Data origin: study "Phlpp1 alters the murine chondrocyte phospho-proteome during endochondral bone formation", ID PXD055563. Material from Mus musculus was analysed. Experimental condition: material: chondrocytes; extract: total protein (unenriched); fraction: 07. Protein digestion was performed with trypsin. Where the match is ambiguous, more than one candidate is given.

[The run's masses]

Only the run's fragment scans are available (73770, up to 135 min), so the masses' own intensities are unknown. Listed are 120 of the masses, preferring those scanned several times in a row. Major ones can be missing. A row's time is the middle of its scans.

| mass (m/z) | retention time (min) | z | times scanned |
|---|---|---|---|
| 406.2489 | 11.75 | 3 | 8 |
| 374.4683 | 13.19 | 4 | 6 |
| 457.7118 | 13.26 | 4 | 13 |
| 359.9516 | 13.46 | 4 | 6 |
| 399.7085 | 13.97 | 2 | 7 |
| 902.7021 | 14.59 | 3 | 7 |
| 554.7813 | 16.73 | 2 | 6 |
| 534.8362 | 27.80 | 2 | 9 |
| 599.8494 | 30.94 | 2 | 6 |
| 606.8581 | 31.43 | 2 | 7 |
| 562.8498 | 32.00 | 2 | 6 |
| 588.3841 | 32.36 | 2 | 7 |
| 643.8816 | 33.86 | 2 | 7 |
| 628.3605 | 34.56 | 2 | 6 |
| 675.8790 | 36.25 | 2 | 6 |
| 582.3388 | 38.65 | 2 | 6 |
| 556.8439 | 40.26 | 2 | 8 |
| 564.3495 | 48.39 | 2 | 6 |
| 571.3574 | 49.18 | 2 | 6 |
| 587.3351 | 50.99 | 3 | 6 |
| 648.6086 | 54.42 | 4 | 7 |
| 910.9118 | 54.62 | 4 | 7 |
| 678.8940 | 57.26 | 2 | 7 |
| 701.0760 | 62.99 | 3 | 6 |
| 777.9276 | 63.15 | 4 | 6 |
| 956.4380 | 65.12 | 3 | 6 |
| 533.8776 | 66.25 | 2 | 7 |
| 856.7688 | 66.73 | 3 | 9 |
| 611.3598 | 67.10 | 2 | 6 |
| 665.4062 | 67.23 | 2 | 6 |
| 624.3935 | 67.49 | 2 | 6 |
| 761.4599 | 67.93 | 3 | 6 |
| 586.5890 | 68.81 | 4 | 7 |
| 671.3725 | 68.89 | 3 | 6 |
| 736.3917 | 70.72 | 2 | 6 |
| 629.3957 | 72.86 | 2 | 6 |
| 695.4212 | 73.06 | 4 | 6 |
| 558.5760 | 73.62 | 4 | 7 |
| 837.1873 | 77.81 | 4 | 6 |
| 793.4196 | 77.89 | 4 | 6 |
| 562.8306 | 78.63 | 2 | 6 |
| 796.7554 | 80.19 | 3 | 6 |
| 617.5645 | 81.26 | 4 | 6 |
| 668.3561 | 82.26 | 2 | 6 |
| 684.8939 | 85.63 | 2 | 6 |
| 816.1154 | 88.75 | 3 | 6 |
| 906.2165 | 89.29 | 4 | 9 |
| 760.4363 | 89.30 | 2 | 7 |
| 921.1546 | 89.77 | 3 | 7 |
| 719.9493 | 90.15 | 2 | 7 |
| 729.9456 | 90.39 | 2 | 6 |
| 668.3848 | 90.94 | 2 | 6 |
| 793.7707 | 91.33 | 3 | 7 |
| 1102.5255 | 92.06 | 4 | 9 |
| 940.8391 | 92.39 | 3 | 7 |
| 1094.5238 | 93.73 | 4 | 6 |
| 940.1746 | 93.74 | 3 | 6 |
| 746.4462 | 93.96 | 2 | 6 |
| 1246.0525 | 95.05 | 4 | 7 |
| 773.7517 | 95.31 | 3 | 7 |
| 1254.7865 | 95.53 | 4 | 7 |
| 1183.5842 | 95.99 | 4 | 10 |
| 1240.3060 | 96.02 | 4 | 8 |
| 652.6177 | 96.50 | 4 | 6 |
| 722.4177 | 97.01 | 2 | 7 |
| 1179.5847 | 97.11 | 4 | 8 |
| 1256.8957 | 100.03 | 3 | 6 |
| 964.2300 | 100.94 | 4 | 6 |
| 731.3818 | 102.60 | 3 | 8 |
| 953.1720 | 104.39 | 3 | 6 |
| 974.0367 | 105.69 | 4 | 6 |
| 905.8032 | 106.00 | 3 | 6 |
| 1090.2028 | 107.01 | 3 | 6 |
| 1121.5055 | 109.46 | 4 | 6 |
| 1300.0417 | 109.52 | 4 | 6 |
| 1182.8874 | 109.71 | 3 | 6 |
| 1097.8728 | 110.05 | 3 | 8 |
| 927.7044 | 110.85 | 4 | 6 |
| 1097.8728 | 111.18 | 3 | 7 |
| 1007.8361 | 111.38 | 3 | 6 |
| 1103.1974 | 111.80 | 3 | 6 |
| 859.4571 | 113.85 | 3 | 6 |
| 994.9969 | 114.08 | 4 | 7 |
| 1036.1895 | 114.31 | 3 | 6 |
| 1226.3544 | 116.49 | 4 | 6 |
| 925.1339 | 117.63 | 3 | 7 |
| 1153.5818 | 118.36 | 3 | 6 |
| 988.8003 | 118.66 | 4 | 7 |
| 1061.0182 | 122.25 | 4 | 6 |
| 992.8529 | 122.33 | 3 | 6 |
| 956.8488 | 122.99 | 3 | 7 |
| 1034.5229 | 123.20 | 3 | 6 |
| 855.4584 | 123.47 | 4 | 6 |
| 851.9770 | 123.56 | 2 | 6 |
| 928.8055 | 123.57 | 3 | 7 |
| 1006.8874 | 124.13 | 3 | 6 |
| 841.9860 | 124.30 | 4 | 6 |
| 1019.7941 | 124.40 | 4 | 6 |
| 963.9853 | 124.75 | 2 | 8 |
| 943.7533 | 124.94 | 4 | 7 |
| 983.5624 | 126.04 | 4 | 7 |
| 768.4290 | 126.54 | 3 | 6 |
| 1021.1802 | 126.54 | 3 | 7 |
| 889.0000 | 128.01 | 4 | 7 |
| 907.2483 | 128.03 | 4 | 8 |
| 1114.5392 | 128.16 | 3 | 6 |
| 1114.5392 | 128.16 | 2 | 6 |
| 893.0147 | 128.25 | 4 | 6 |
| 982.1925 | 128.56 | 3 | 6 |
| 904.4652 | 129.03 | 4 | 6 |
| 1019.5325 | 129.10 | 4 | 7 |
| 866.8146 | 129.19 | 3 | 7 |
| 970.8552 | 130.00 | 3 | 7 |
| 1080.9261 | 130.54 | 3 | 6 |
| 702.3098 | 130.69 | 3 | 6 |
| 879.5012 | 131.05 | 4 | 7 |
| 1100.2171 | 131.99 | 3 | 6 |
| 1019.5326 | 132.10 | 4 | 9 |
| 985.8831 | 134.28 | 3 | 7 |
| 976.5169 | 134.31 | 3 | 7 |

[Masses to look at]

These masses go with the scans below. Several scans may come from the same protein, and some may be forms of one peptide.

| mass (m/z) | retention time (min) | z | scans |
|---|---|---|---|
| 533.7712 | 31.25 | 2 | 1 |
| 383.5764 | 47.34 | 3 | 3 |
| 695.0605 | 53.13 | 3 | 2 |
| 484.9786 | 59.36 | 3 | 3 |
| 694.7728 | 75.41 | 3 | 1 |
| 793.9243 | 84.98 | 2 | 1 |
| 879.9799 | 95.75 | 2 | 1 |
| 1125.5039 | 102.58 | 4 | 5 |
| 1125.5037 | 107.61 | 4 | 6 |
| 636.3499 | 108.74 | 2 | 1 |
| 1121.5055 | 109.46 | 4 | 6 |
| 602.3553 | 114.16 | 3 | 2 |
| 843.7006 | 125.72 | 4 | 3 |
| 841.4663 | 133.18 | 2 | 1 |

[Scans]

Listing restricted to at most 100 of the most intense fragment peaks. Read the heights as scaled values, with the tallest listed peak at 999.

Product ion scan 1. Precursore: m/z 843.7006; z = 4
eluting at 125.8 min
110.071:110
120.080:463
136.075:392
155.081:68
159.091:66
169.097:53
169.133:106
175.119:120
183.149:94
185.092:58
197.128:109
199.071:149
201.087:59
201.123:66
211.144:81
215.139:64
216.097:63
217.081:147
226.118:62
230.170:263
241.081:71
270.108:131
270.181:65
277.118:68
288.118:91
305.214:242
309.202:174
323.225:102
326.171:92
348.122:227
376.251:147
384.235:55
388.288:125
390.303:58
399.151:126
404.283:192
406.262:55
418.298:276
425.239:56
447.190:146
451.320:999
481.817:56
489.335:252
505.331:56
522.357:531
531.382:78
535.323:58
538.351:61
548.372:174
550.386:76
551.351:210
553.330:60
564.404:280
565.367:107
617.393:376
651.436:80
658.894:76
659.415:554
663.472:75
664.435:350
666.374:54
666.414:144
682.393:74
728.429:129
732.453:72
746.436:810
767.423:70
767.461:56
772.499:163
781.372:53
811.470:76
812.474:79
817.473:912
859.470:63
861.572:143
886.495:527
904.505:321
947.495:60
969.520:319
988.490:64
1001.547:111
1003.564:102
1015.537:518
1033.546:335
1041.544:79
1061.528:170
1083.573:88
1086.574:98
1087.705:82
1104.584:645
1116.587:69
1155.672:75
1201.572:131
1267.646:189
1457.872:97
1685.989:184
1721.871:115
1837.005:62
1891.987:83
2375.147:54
Best candidate: (+304.21)-ALQEASEAYLVGLFEDTNLC(+57.02)AIHAK(+304.21) (0.99)
Protein: Histone H3.3 (H3-3a, P84244) (or a close relative)
Fragment assignments: 110.071 = imm(H); 120.080 = imm(F); 136.075 = imm(Y); 199.071 = SE-H2O internal; 201.087 = EA internal; 216.097 = TN internal; 217.081 = SE internal; 270.108 = EAS-H2O internal; 270.181 = LVG internal; 277.118 = FE internal; 288.118 = EAS internal; 305.214 = intact tag; 376.251 = b1; 451.320 = y1; 489.335 = b2; 505.331 = y2-NH3; 522.357 = y2; 617.393 = b3; 659.415 = y3; 666.374 = y9^2; 728.429 = b4-H2O; 746.436 = b4; 772.499 = y4; 817.473 = b5; 886.495 = b6-H2O; 904.505 = b6; 1003.564 = y6; 1015.537 = b7-H2O; 1033.546 = b7; 1086.574 = b8-H2O; 1104.584 = b8; 1267.646 = b9

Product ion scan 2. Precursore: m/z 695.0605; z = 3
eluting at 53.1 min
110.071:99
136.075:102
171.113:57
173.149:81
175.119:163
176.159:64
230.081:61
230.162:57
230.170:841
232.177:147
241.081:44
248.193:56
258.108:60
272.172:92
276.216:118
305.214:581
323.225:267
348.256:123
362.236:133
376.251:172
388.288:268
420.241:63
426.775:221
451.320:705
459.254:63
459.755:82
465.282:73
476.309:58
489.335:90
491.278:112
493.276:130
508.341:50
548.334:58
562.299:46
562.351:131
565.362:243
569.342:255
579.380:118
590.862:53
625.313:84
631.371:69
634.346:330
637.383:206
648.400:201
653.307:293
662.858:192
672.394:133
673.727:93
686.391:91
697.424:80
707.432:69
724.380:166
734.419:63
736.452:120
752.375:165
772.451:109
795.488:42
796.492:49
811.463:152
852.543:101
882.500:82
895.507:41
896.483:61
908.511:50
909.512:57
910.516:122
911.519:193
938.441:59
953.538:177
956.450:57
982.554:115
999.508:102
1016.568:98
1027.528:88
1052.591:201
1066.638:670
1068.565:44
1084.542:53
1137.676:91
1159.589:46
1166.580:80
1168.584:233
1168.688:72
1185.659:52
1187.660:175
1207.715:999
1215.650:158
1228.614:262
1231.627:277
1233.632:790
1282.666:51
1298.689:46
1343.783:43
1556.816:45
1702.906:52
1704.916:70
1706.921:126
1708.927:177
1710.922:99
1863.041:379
Best candidate: (+304.21)-K(+304.21)DVDAAYM(+15.99)NK(+304.21) (0.99)
Protein: Keratin, type II cytoskeletal 5 (Krt5, Q922U2) (or a close relative), a common contaminant
Fragment assignments: 136.075 = imm(Y); 305.214 = intact tag; 426.775 = b2^2; 451.320 = y1; 476.309 = b3^2; 548.334 = y2-NH3; 565.362 = y2; 569.342 = b5^2; 648.400 = y3-CH4SO; 673.727 = p-CH4SO^3; 686.391 = b7^2; 811.463 = y4-CH4SO; 852.543 = b2; 882.500 = y5-CH4SO; 953.538 = y6-CH4SO; 1066.638 = b4; 1068.565 = y7-CH4SO; 1137.676 = b5; 1231.627 = y8; 1282.666 = y9-CH4SO
Probable co-eluting peptide: (+304.21)-GMC(+57.02)VGEK(+304.21) [z=2] - 493.276 = b2; 637.383 = y3; 653.307 = b3; 736.452 = y4; 752.375 = b4; 896.483 = y5; 938.441 = b6; 1027.528 = y6

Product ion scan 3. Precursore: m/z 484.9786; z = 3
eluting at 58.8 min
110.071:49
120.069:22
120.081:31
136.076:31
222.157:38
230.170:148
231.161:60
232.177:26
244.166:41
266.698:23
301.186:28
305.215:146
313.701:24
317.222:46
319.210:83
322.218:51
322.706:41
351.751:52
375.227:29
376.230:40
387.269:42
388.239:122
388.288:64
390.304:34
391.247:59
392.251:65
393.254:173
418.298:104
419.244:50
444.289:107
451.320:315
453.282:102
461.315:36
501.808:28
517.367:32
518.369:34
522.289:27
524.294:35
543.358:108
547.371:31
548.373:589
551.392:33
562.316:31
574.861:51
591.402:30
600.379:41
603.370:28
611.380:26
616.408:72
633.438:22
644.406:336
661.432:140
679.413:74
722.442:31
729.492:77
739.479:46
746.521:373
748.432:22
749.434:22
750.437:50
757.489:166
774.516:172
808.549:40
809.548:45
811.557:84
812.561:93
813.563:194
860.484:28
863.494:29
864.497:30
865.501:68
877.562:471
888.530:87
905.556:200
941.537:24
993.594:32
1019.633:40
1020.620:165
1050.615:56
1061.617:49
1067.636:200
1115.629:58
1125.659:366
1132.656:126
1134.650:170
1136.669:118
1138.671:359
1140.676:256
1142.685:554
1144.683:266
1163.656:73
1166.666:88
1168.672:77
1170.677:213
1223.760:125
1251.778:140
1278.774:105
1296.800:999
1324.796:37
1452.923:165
Best candidate: (+304.21)-RVTIMPK(+304.21) (0.99)
Protein: Histone H3.3 (H3-3a, P84244) (or a close relative)
Fragment assignments: 231.161 = b1^2; 305.215 = intact tag; 322.218 = b3-H2O^2; 322.706 = b3-NH3^2; 388.239 = y4-NH3^2; 451.320 = y1; 453.282 = b5^2; 461.315 = b1; 501.808 = b6^2; 543.358 = b2-NH3; 548.373 = y2; 633.438 = a3; 644.406 = b3-NH3; 661.432 = b3; 679.413 = y3; 746.521 = a4; 757.489 = b4-NH3; 774.516 = b4; 877.562 = a5; 888.530 = b5-NH3; 905.556 = b5; 1452.923 = p

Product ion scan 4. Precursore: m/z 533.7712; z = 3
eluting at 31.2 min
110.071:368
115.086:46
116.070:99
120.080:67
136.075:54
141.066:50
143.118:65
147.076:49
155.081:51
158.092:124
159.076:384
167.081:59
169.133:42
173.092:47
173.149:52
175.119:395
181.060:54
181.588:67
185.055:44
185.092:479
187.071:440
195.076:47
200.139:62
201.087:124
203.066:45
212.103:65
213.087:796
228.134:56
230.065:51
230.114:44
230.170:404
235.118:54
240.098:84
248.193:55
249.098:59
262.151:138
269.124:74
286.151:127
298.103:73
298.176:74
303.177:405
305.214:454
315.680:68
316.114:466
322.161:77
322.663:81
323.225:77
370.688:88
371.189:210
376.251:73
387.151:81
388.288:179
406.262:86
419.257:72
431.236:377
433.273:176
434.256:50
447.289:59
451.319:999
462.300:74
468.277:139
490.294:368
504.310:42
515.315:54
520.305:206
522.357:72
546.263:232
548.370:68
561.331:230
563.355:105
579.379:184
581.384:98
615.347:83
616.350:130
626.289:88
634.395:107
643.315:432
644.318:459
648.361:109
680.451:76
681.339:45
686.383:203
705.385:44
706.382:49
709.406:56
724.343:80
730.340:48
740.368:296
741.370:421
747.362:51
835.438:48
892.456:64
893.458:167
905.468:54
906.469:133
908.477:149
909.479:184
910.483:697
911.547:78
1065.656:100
Best candidate: no confident match

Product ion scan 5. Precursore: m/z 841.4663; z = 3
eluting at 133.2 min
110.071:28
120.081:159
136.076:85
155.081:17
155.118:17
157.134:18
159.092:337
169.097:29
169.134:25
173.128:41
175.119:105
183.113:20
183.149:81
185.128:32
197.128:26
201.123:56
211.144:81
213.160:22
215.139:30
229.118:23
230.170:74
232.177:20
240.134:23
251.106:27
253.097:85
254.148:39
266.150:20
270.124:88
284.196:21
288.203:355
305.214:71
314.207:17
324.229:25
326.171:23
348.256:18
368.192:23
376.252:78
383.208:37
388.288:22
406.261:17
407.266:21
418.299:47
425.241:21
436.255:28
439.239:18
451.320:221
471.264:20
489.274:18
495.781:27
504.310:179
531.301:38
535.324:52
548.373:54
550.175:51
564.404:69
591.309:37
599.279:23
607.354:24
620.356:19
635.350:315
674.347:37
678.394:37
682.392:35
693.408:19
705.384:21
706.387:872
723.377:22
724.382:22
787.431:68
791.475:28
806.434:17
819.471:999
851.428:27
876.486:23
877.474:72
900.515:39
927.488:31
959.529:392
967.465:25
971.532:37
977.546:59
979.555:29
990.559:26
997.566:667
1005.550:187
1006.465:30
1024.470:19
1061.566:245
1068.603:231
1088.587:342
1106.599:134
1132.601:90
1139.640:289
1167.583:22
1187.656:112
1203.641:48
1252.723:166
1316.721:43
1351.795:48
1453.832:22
Best candidate: (+304.21)-AQMALWTVLAAPLLM(+15.99)STDLR isolated at M+1 (0.98)
Protein: Alpha-N-acetylgalactosaminidase (Naga, Q9QWR8)
Fragment assignments: 157.134 = AL-CO internal; 159.092 = imm(W); 169.097 = AP internal; 173.128 = TV-CO internal; 175.119 = y1; 183.113 = TV-H2O internal; 183.149 = PL-CO internal; 185.128 = AL internal; 201.123 = TV internal; 211.144 = PL internal; 213.160 = VL internal; 229.118 = DL internal; 240.134 = AAP internal; 284.196 = VLA internal; 288.203 = y2; 305.214 = intact tag; 314.207 = TVL internal; 324.229 = PLL internal; 348.256 = a1; 376.252 = b1; 471.264 = PLLM(+15.99) internal; 504.310 = b2; 591.309 = y5; 607.354 = a3; 635.350 = b3; 674.347 = y6-CH4SO; 678.394 = a4; 706.387 = b4; 787.431 = y7-CH4SO; 791.475 = a5; 819.471 = b5; 851.428 = y7; 900.515 = y8-CH4SO; 997.566 = y9-CH4SO; 1005.550 = b6; 1061.566 = y9; 1068.603 = y10-CH4SO; 1088.587 = b7-H2O; 1106.599 = b7; 1132.601 = y10; 1139.640 = y11-CH4SO; 1187.656 = b8-H2O; 1203.641 = y11; 1252.723 = y12-CH4SO; 1316.721 = y12; 1351.795 = y13-CH4SO

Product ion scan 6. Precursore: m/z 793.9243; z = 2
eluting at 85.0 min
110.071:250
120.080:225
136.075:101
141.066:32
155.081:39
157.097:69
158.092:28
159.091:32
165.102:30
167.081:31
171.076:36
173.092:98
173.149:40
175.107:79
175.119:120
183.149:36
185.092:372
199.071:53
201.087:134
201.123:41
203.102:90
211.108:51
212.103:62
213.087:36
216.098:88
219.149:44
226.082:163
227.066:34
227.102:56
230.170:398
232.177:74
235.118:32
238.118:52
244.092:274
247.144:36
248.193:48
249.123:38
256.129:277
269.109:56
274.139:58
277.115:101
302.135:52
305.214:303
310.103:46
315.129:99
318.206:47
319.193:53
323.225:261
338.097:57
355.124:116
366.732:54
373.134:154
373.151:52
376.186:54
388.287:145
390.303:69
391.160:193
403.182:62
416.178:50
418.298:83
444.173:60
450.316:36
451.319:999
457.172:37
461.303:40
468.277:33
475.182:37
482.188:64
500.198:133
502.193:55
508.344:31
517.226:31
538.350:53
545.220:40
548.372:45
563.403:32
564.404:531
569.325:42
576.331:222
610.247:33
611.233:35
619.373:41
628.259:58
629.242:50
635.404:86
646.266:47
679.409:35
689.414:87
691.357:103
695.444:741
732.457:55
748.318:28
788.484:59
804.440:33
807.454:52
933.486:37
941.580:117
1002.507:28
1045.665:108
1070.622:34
Best candidate: TTAENEFVMLK(+304.21) (0.99)
Protein: Keratin, type II cytoskeletal 5 (Krt5, Q922U2) (or a close relative), a common contaminant
Fragment assignments: 120.080 = imm(F); 175.107 = a2; 185.092 = b2-H2O; 203.102 = b2; 256.129 = b3-H2O; 274.139 = b3; 302.135 = TAE internal; 305.214 = intact tag; 315.129 = AEN internal; 355.124 = ENE-H2O internal; 373.134 = ENE internal; 373.151 = NEF-H2O internal; 376.186 = EFV internal; 391.160 = NEF internal; 403.182 = b4; 416.178 = TAEN internal; 444.173 = AENE internal; 451.319 = y1; 500.198 = b5-NH3; 517.226 = b5; 564.404 = y2; 628.259 = b6-H2O; 629.242 = b6-NH3; 646.266 = b6; 695.444 = y3; 941.580 = y5; 1070.622 = y6

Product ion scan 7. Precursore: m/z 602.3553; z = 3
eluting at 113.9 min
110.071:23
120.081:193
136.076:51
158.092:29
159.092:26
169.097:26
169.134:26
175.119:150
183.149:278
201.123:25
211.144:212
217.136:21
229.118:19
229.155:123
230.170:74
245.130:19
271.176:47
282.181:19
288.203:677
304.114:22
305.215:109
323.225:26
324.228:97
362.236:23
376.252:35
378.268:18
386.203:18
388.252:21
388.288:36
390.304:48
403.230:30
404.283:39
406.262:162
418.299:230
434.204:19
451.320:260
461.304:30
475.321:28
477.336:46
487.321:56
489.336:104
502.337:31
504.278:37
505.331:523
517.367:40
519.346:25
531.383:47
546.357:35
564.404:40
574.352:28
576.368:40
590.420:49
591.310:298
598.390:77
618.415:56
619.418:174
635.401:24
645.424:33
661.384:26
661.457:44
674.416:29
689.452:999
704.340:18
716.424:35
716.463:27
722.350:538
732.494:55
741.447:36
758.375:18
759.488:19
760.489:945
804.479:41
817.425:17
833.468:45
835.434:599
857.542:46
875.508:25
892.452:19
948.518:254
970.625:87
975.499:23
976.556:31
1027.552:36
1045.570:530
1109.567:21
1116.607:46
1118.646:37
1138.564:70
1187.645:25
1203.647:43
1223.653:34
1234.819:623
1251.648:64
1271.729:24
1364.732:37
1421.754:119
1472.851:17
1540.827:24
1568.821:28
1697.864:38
Best candidate: (+304.21)-TVLAAPLLMSTDLR (0.99)
Protein: Alpha-N-acetylgalactosaminidase (Naga, Q9QWR8)
Fragment assignments: 158.092 = y1-NH3; 169.097 = AP internal; 175.119 = y1; 183.149 = PL-CO internal; 201.123 = DL-CO internal; 211.144 = PL internal; 217.136 = LM-CO internal; 229.118 = DL internal; 245.130 = LM internal; 271.176 = y2-NH3; 282.181 = APL internal; 288.203 = y2; 304.114 = STD internal; 305.215 = intact tag; 324.228 = PLL internal; 378.268 = a1; 386.203 = y3-NH3; 403.230 = y3; 406.262 = b1; 477.336 = a2; 487.321 = b2-H2O; 504.278 = y4; 505.331 = b2; 590.420 = a3; 591.310 = y5; 618.415 = b3; 661.457 = a4; 689.452 = b4; 704.340 = y6-H2O; 722.350 = y6; 732.494 = a5; 760.489 = b5; 817.425 = y7-H2O; 835.434 = y7; 857.542 = b6; 948.518 = y8; 970.625 = b7; 1027.552 = y9-H2O; 1045.570 = y9; 1116.607 = y10; 1187.645 = y11

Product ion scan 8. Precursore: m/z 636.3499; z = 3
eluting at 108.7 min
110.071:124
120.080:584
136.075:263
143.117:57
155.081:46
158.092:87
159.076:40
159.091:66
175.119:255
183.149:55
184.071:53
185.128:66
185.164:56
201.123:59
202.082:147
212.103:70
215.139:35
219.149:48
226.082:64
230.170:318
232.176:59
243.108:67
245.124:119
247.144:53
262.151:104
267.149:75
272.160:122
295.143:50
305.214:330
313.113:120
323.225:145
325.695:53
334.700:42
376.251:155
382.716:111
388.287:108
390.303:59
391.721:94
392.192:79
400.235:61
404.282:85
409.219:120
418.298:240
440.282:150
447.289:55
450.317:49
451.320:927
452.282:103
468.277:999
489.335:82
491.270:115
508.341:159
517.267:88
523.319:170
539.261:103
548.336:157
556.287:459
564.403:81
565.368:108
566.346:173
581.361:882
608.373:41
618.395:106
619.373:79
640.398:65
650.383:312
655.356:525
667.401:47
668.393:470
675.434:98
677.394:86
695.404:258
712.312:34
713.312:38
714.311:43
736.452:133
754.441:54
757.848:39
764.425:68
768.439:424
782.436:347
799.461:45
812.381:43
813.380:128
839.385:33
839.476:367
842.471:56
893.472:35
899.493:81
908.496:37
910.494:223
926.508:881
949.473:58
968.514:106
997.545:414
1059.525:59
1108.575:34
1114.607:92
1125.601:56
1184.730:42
Best candidate: (+304.21)-YLSNQASALVFFSR (0.99)
Protein: Alpha-N-acetylgalactosaminidase (Naga, Q9QWR8)
Fragment assignments: 120.080 = imm(F); 136.075 = imm(Y); 158.092 = y1-NH3; 159.076 = AS internal; 175.119 = y1; 184.071 = SN-H2O internal; 185.128 = AL internal; 201.123 = LS internal; 202.082 = SN internal; 219.149 = VF-CO internal; 243.108 = NQ internal; 245.124 = y2-NH3; 247.144 = VF internal; 262.151 = y2; 267.149 = FF-CO internal; 272.160 = SAL internal; 295.143 = FF internal; 305.214 = intact tag; 392.192 = y3-NH3; 409.219 = y3; 440.282 = a1; 468.277 = b1; 539.261 = y4-NH3; 556.287 = y4; 581.361 = b2; 640.398 = a3; 650.383 = b3-H2O; 655.356 = y5; 668.393 = b3; 754.441 = a4; 764.425 = b4-H2O; 768.439 = y6; 782.436 = b4; 839.476 = y7; 893.472 = b5-NH3; 908.496 = y8-H2O; 910.494 = b5; 926.508 = y8; 997.545 = y9; 1108.575 = y10-NH3; 1125.601 = y10

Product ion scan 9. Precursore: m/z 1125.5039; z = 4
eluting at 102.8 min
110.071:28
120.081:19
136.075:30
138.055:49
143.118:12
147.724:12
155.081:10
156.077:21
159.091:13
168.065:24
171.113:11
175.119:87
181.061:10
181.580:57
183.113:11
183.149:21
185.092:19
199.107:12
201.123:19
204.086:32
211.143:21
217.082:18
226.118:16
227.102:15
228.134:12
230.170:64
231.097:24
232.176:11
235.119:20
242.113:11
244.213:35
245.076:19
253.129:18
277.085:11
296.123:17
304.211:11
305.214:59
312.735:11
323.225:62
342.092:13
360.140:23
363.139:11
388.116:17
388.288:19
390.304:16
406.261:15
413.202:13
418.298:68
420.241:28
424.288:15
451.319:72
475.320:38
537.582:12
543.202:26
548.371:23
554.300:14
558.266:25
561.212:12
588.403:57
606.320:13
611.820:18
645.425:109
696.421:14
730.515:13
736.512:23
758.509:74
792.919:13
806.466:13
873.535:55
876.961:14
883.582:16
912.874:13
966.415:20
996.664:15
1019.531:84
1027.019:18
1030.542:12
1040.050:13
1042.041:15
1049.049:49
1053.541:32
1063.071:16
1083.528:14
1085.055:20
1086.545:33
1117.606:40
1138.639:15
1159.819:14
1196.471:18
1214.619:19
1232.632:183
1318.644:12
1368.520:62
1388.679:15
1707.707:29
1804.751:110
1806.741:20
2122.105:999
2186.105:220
Best candidate: (+304.21)-LGLGIDEDDPTVDDTSAAVTEEM(+15.99)PPLEGDDDTSRMEEVD (0.90)
Protein: Heat shock protein HSP 90-alpha (Hsp90aa1, P07901)
Fragment assignments: 228.134 = GLG internal; 305.214 = intact tag; 360.140 = TEE internal; 390.304 = a1; 413.202 = DPTV internal; 418.298 = b1; 475.320 = b2; 588.403 = b3; 645.425 = b4; 730.515 = a5; 758.509 = b5; 873.535 = b6; 966.415 = y8; 1117.606 = b8; 1196.471 = y10; 1214.619 = b9-H2O; 1232.632 = b9; 1368.520 = y12; 1707.707 = y15; 1804.751 = y16

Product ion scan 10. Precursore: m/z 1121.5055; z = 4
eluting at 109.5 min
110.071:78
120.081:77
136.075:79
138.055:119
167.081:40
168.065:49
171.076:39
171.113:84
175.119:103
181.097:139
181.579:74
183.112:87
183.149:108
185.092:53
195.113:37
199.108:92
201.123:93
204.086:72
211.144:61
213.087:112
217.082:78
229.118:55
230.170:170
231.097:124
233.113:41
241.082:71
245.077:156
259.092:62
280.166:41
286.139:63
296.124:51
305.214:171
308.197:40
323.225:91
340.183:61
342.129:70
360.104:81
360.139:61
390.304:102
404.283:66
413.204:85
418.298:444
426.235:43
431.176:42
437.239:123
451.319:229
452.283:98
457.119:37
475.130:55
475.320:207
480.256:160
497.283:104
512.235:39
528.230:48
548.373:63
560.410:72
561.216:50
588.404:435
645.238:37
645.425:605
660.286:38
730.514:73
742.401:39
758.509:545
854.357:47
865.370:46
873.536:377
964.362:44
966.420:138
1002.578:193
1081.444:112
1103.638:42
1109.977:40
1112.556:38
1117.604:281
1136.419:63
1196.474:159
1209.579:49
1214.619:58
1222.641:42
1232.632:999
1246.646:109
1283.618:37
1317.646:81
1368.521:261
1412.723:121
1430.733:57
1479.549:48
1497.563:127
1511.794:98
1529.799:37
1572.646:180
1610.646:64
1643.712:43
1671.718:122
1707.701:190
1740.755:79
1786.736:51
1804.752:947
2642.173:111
Relative to scan 9, the neutral mass is about 15.99 Da lighter. The peaks in common include that scan's b6, b8, b9, y8, y10, y12, y15 and y16.
Best candidate: (+304.21)-LGLGIDEDDPTVDDTSAAVTEEMPPLEGDDDTSRMEEVD (0.99)
Protein: Heat shock protein HSP 90-alpha (Hsp90aa1, P07901)
Fragment assignments: 171.113 = GL internal; 181.097 = PT-H2O internal; 183.112 = TV-H2O internal; 183.149 = PL-CO internal; 185.092 = DP-CO internal; 195.113 = PP internal; 199.108 = PT internal; 201.123 = TV internal; 211.144 = PL internal; 213.087 = DP internal; 217.082 = DT internal; 229.118 = ID internal; 231.097 = TE internal; 233.113 = y2; 241.082 = EE-H2O internal; 245.077 = DE internal; 259.092 = EE internal; 286.139 = GID internal; 305.214 = intact tag; 308.197 = PPL internal; 342.129 = TEE-H2O internal; 360.104 = DED internal; 360.139 = TEE internal; 390.304 = a1; 413.204 = DPTV internal; 418.298 = b1; 431.176 = TVDD internal; 437.239 = PPLE internal; 475.130 = DEDD internal; 475.320 = b2; 512.235 = PLEGD internal; 528.230 = PTVDD internal; 560.410 = a3; 588.404 = b3; 645.425 = b4; 730.514 = a5; 758.509 = b5; 854.357 = y15^2; 865.370 = y7; 873.536 = b6; 966.420 = y8; 1002.578 = b7; 1081.444 = y9; 1117.604 = b8; 1196.474 = y10; 1214.619 = b9-H2O; 1232.632 = b9; 1368.521 = y12; 1412.723 = b11-H2O; 1430.733 = b11; 1479.549 = y13-H2O; 1497.563 = y13; 1511.794 = b12-H2O; 1529.799 = b12; 1610.646 = y14; 1707.701 = y15; 1786.736 = y16-H2O; 1804.752 = y16

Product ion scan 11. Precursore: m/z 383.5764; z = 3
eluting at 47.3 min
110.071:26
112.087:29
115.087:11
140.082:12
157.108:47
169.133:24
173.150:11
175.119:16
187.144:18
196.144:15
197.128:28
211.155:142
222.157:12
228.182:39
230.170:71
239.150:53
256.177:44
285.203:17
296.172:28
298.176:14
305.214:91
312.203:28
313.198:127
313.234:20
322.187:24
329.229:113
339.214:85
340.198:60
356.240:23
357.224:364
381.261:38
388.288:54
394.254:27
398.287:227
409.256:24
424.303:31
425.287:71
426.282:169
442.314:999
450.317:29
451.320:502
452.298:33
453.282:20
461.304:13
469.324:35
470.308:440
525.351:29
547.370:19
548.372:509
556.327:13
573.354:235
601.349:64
Relative to scan 3, this peptide measures about 304.21 Da lighter. The peaks in common include scan 3's y1 and y2. Shifted by that mass: scan 3's b3 to 357.224, b4 to 470.308, b5 to 601.349.
Best candidate: RVTIMPK(+304.21) (0.99)
Protein: Histone H3.3 (H3-3a, P84244) (or a close relative)
Fragment assignments: 112.087 = imm(R-NH3); 228.182 = a2; 239.150 = b2-NH3; 256.177 = b2; 305.214 = intact tag; 329.229 = a3; 339.214 = b3-H2O; 340.198 = b3-NH3; 357.224 = b3; 442.314 = a4; 451.320 = y1; 452.298 = b4-H2O; 453.282 = b4-NH3; 470.308 = b4; 548.372 = y2; 573.354 = a5; 601.349 = b5

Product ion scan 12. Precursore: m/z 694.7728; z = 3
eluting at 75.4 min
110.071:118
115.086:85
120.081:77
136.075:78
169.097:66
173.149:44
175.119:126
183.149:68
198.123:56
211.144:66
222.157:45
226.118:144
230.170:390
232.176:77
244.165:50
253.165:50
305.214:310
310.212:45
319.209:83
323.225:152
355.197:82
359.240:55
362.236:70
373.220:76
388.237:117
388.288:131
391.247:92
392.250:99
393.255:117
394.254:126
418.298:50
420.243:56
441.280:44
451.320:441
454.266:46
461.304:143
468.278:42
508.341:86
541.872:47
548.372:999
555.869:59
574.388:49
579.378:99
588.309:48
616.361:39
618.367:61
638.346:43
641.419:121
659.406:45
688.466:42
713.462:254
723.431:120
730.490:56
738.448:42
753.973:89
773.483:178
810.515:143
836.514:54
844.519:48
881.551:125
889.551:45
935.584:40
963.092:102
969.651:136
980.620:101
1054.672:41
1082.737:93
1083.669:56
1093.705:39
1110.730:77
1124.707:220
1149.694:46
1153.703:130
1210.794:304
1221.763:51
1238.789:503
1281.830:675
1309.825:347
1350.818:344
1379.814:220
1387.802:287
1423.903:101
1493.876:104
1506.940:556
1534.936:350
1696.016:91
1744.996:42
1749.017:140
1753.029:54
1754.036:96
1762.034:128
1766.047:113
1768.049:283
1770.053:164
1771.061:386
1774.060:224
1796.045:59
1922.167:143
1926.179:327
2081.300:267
Best candidate: (+304.21)-GVLRPAVLQAPQPK(+304.21) (0.99)
Protein: Ran-binding protein 3 (Ranbp3, Q9CT10)
Fragment assignments: 305.214 = intact tag; 362.236 = b1; 441.280 = b6-NH3^2; 451.320 = y1; 461.304 = b2; 548.372 = y2; 555.869 = b8^2; 574.388 = b3; 659.406 = y3-NH3; 713.462 = b4-NH3; 730.490 = b4; 773.483 = y4; 810.515 = b5-NH3; 844.519 = y5; 881.551 = b6-NH3; 980.620 = b7-NH3; 1082.737 = a8; 1093.705 = b8-NH3; 1110.730 = b8; 1210.794 = a9; 1221.763 = b9-NH3; 1238.789 = b9; 1281.830 = a10; 1309.825 = b10; 1506.940 = a12; 1534.936 = b12

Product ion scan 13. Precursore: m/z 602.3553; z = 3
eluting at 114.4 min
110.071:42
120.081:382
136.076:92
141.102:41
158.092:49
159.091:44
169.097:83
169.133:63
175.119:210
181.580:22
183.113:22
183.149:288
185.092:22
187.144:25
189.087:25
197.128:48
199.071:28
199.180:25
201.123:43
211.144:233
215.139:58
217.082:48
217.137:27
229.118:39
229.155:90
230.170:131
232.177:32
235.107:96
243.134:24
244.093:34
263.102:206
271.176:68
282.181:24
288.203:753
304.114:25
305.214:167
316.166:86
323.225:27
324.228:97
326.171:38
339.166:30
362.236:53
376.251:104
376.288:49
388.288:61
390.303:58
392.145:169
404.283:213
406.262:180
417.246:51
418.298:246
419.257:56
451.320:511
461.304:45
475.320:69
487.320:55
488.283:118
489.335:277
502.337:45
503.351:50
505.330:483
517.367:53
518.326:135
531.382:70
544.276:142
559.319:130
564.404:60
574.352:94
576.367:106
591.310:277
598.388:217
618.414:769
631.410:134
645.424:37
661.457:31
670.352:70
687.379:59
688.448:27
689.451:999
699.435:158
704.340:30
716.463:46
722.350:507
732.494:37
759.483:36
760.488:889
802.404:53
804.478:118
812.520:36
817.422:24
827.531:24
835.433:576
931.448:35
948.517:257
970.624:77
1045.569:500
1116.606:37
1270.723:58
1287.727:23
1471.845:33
Same precursor as scan 7. Recurring here: scan 7's y1, y2, y5, y6, y7, y8, y9 and y10.
Best candidate: (+304.21)-TVLAAPLLMSTDLR (0.99)
Protein: Alpha-N-acetylgalactosaminidase (Naga, Q9QWR8)
Fragment assignments: 141.102 = AP-CO internal; 158.092 = y1-NH3; 169.097 = AP internal; 175.119 = y1; 183.149 = PL-CO internal; 189.087 = ST internal; 199.071 = TD-H2O internal; 201.123 = DL-CO internal; 211.144 = PL internal; 217.082 = TD internal; 229.118 = DL internal; 271.176 = y2-NH3; 282.181 = APL internal; 288.203 = y2; 304.114 = STD internal; 305.214 = intact tag; 324.228 = PLL internal; 406.262 = b1; 487.320 = b2-H2O; 505.330 = b2; 591.310 = y5; 618.414 = b3; 661.457 = a4; 689.451 = b4; 704.340 = y6-H2O; 722.350 = y6; 732.494 = a5; 760.488 = b5; 817.422 = y7-H2O; 835.433 = y7; 948.517 = y8; 970.624 = b7; 1045.569 = y9; 1116.606 = y10

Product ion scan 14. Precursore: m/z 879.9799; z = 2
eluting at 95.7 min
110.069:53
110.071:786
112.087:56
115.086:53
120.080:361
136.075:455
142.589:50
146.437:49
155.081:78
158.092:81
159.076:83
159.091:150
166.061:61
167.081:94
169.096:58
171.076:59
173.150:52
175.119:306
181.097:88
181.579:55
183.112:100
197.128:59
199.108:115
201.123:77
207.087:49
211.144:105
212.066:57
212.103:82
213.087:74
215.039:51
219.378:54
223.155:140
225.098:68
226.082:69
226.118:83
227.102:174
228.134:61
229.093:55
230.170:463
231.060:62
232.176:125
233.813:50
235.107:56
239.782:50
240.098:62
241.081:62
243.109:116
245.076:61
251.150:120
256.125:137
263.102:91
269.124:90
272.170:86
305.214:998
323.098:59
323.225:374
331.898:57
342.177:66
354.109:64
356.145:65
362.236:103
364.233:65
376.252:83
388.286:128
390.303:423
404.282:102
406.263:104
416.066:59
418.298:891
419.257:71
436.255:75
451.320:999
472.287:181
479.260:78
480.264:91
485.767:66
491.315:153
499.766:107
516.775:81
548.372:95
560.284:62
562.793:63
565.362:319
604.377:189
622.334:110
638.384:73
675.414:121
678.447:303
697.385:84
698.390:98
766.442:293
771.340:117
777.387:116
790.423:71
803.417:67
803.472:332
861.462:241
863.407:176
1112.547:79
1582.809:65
Best candidate: (+304.21)-LWAQMQMDK(+304.21) (0.95)
Protein: Ran-binding protein 3 (Ranbp3, Q9CT10)
Fragment assignments: 159.091 = imm(W); 305.214 = intact tag; 390.303 = a1; 418.298 = b1; 451.320 = y1; 604.377 = b2; 675.414 = b3; 697.385 = y3; 803.472 = b4

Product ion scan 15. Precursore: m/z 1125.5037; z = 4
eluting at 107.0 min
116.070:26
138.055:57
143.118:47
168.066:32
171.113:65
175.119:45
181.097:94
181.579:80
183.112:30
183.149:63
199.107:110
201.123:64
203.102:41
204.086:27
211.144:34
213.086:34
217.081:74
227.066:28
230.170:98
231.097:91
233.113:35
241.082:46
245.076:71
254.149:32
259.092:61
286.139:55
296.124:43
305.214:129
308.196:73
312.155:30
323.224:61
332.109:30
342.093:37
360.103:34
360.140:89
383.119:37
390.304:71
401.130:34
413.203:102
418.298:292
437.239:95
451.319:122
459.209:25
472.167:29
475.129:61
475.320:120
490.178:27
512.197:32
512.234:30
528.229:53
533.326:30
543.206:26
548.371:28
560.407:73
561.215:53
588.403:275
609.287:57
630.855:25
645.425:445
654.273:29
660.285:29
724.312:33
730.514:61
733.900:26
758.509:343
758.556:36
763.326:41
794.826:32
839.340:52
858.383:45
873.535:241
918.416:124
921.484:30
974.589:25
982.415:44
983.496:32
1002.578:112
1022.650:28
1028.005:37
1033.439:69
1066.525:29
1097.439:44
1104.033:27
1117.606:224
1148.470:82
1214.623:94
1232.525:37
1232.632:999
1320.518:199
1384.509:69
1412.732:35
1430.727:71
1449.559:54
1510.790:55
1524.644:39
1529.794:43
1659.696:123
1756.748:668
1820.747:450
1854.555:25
Same precursor as scan 9, but 4 min later. A modification may sit on another residue here, which would move the fragments between the two sites. Shared peaks include that scan's b1, b2, b3, b4, b5, b6, b8 and b9.
Best candidate: (+304.21)-LGLGIDEDDPTVDDTSAAVTEEMPPLEGDDDTSRM(+15.99)EEVD (0.90)
Protein: Heat shock protein HSP 90-alpha (Hsp90aa1, P07901)
Fragment assignments: 143.118 = GL-CO internal; 171.113 = GL internal; 181.097 = PT-H2O internal; 183.112 = TV-H2O internal; 183.149 = PL-CO internal; 199.107 = PT internal; 201.123 = TV internal; 203.102 = TE-CO internal; 211.144 = PL internal; 213.086 = DP internal; 217.081 = DT internal; 227.066 = DE-H2O internal; 231.097 = TE internal; 233.113 = y2; 241.082 = EE-H2O internal; 245.076 = DE internal; 259.092 = EE internal; 286.139 = GID internal; 305.214 = intact tag; 308.196 = PPL internal; 332.109 = DDT internal; 342.093 = DED-H2O internal; 360.103 = DED internal; 360.140 = TEE internal; 390.304 = a1; 413.203 = DPTV internal; 418.298 = b1; 437.239 = PPLE internal; 459.209 = VTEE internal; 475.129 = DEDD internal; 475.320 = b2; 512.234 = PLEGD internal; 528.229 = PTVDD internal; 560.407 = a3; 588.403 = b3; 609.287 = PPLEGD internal; 645.425 = b4; 730.514 = a5; 758.509 = b5; 873.535 = b6; 918.416 = y8-CH4SO; 974.589 = a7; 982.415 = y8; 1002.578 = b7; 1033.439 = y9-CH4SO; 1097.439 = y9; 1117.606 = b8; 1148.470 = y10-CH4SO; 1214.623 = b9-H2O; 1232.632 = b9; 1320.518 = y12-CH4SO; 1384.509 = y12; 1412.732 = b11-H2O; 1430.727 = b11; 1449.559 = y13-CH4SO; 1529.794 = b12; 1659.696 = y15-CH4SO; 1756.748 = y16-CH4SO; 1820.747 = y16

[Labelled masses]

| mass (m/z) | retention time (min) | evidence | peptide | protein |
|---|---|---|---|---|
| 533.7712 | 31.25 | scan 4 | no label | - |
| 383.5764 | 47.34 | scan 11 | RVTIMPK(+304.21) | H3-3a (or a close relative) |
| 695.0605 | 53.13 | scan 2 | (+304.21)-K(+304.21)DVDAAYM(+15.99)NK(+304.21) | Krt5 (or a close relative), a contaminant |
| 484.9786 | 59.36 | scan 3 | (+304.21)-RVTIMPK(+304.21) | H3-3a (or a close relative) |
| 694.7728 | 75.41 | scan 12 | (+304.21)-GVLRPAVLQAPQPK(+304.21) | Ranbp3 |
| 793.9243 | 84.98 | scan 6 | TTAENEFVMLK(+304.21) | Krt5 (or a close relative), a contaminant |
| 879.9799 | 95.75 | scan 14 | (+304.21)-LWAQMQMDK(+304.21) | Ranbp3 |
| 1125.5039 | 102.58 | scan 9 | (+304.21)-LGLGIDEDDPTVDDTSAAVTEEM(+15.99)PPLEGDDDTSRMEEVD | Hsp90aa1 |
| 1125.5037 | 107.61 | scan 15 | (+304.21)-LGLGIDEDDPTVDDTSAAVTEEMPPLEGDDDTSRM(+15.99)EEVD | Hsp90aa1 |
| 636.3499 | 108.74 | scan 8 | (+304.21)-YLSNQASALVFFSR | Naga |
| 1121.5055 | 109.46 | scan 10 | (+304.21)-LGLGIDEDDPTVDDTSAAVTEEMPPLEGDDDTSRMEEVD | Hsp90aa1 |
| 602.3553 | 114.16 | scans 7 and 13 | (+304.21)-TVLAAPLLMSTDLR | Naga |
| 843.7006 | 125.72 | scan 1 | (+304.21)-ALQEASEAYLVGLFEDTNLC(+57.02)AIHAK(+304.21) | H3-3a (or a close relative) |
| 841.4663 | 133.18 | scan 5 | (+304.21)-AQMALWTVLAAPLLM(+15.99)STDLR isolated at M+1 | Naga |

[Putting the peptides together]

- Scans 1, 3 and 11: 2 peptides of Histone H3.3 (H3-3a, P84244). These scans cover residues 92-123 of its 136 residues. Each could also come from a close relative.
- Scans 2 and 6: 2 peptides of Keratin, type II cytoskeletal 5 (Krt5, Q922U2), a common contaminant. These scans cover residues 260-280 of its 580 residues. 1 of the peptides could also come from a close relative.
- Scans 5, 7, 8 and 13: 3 peptides of Alpha-N-acetylgalactosaminidase (Naga, Q9QWR8). These scans cover residues 268-287 and 330-343 of its 415 residues.
- Scans 12 and 14: 2 peptides of Ran-binding protein 3 (Ranbp3, Q9CT10). These scans cover residues 97-110 and 383-391 of its 491 residues.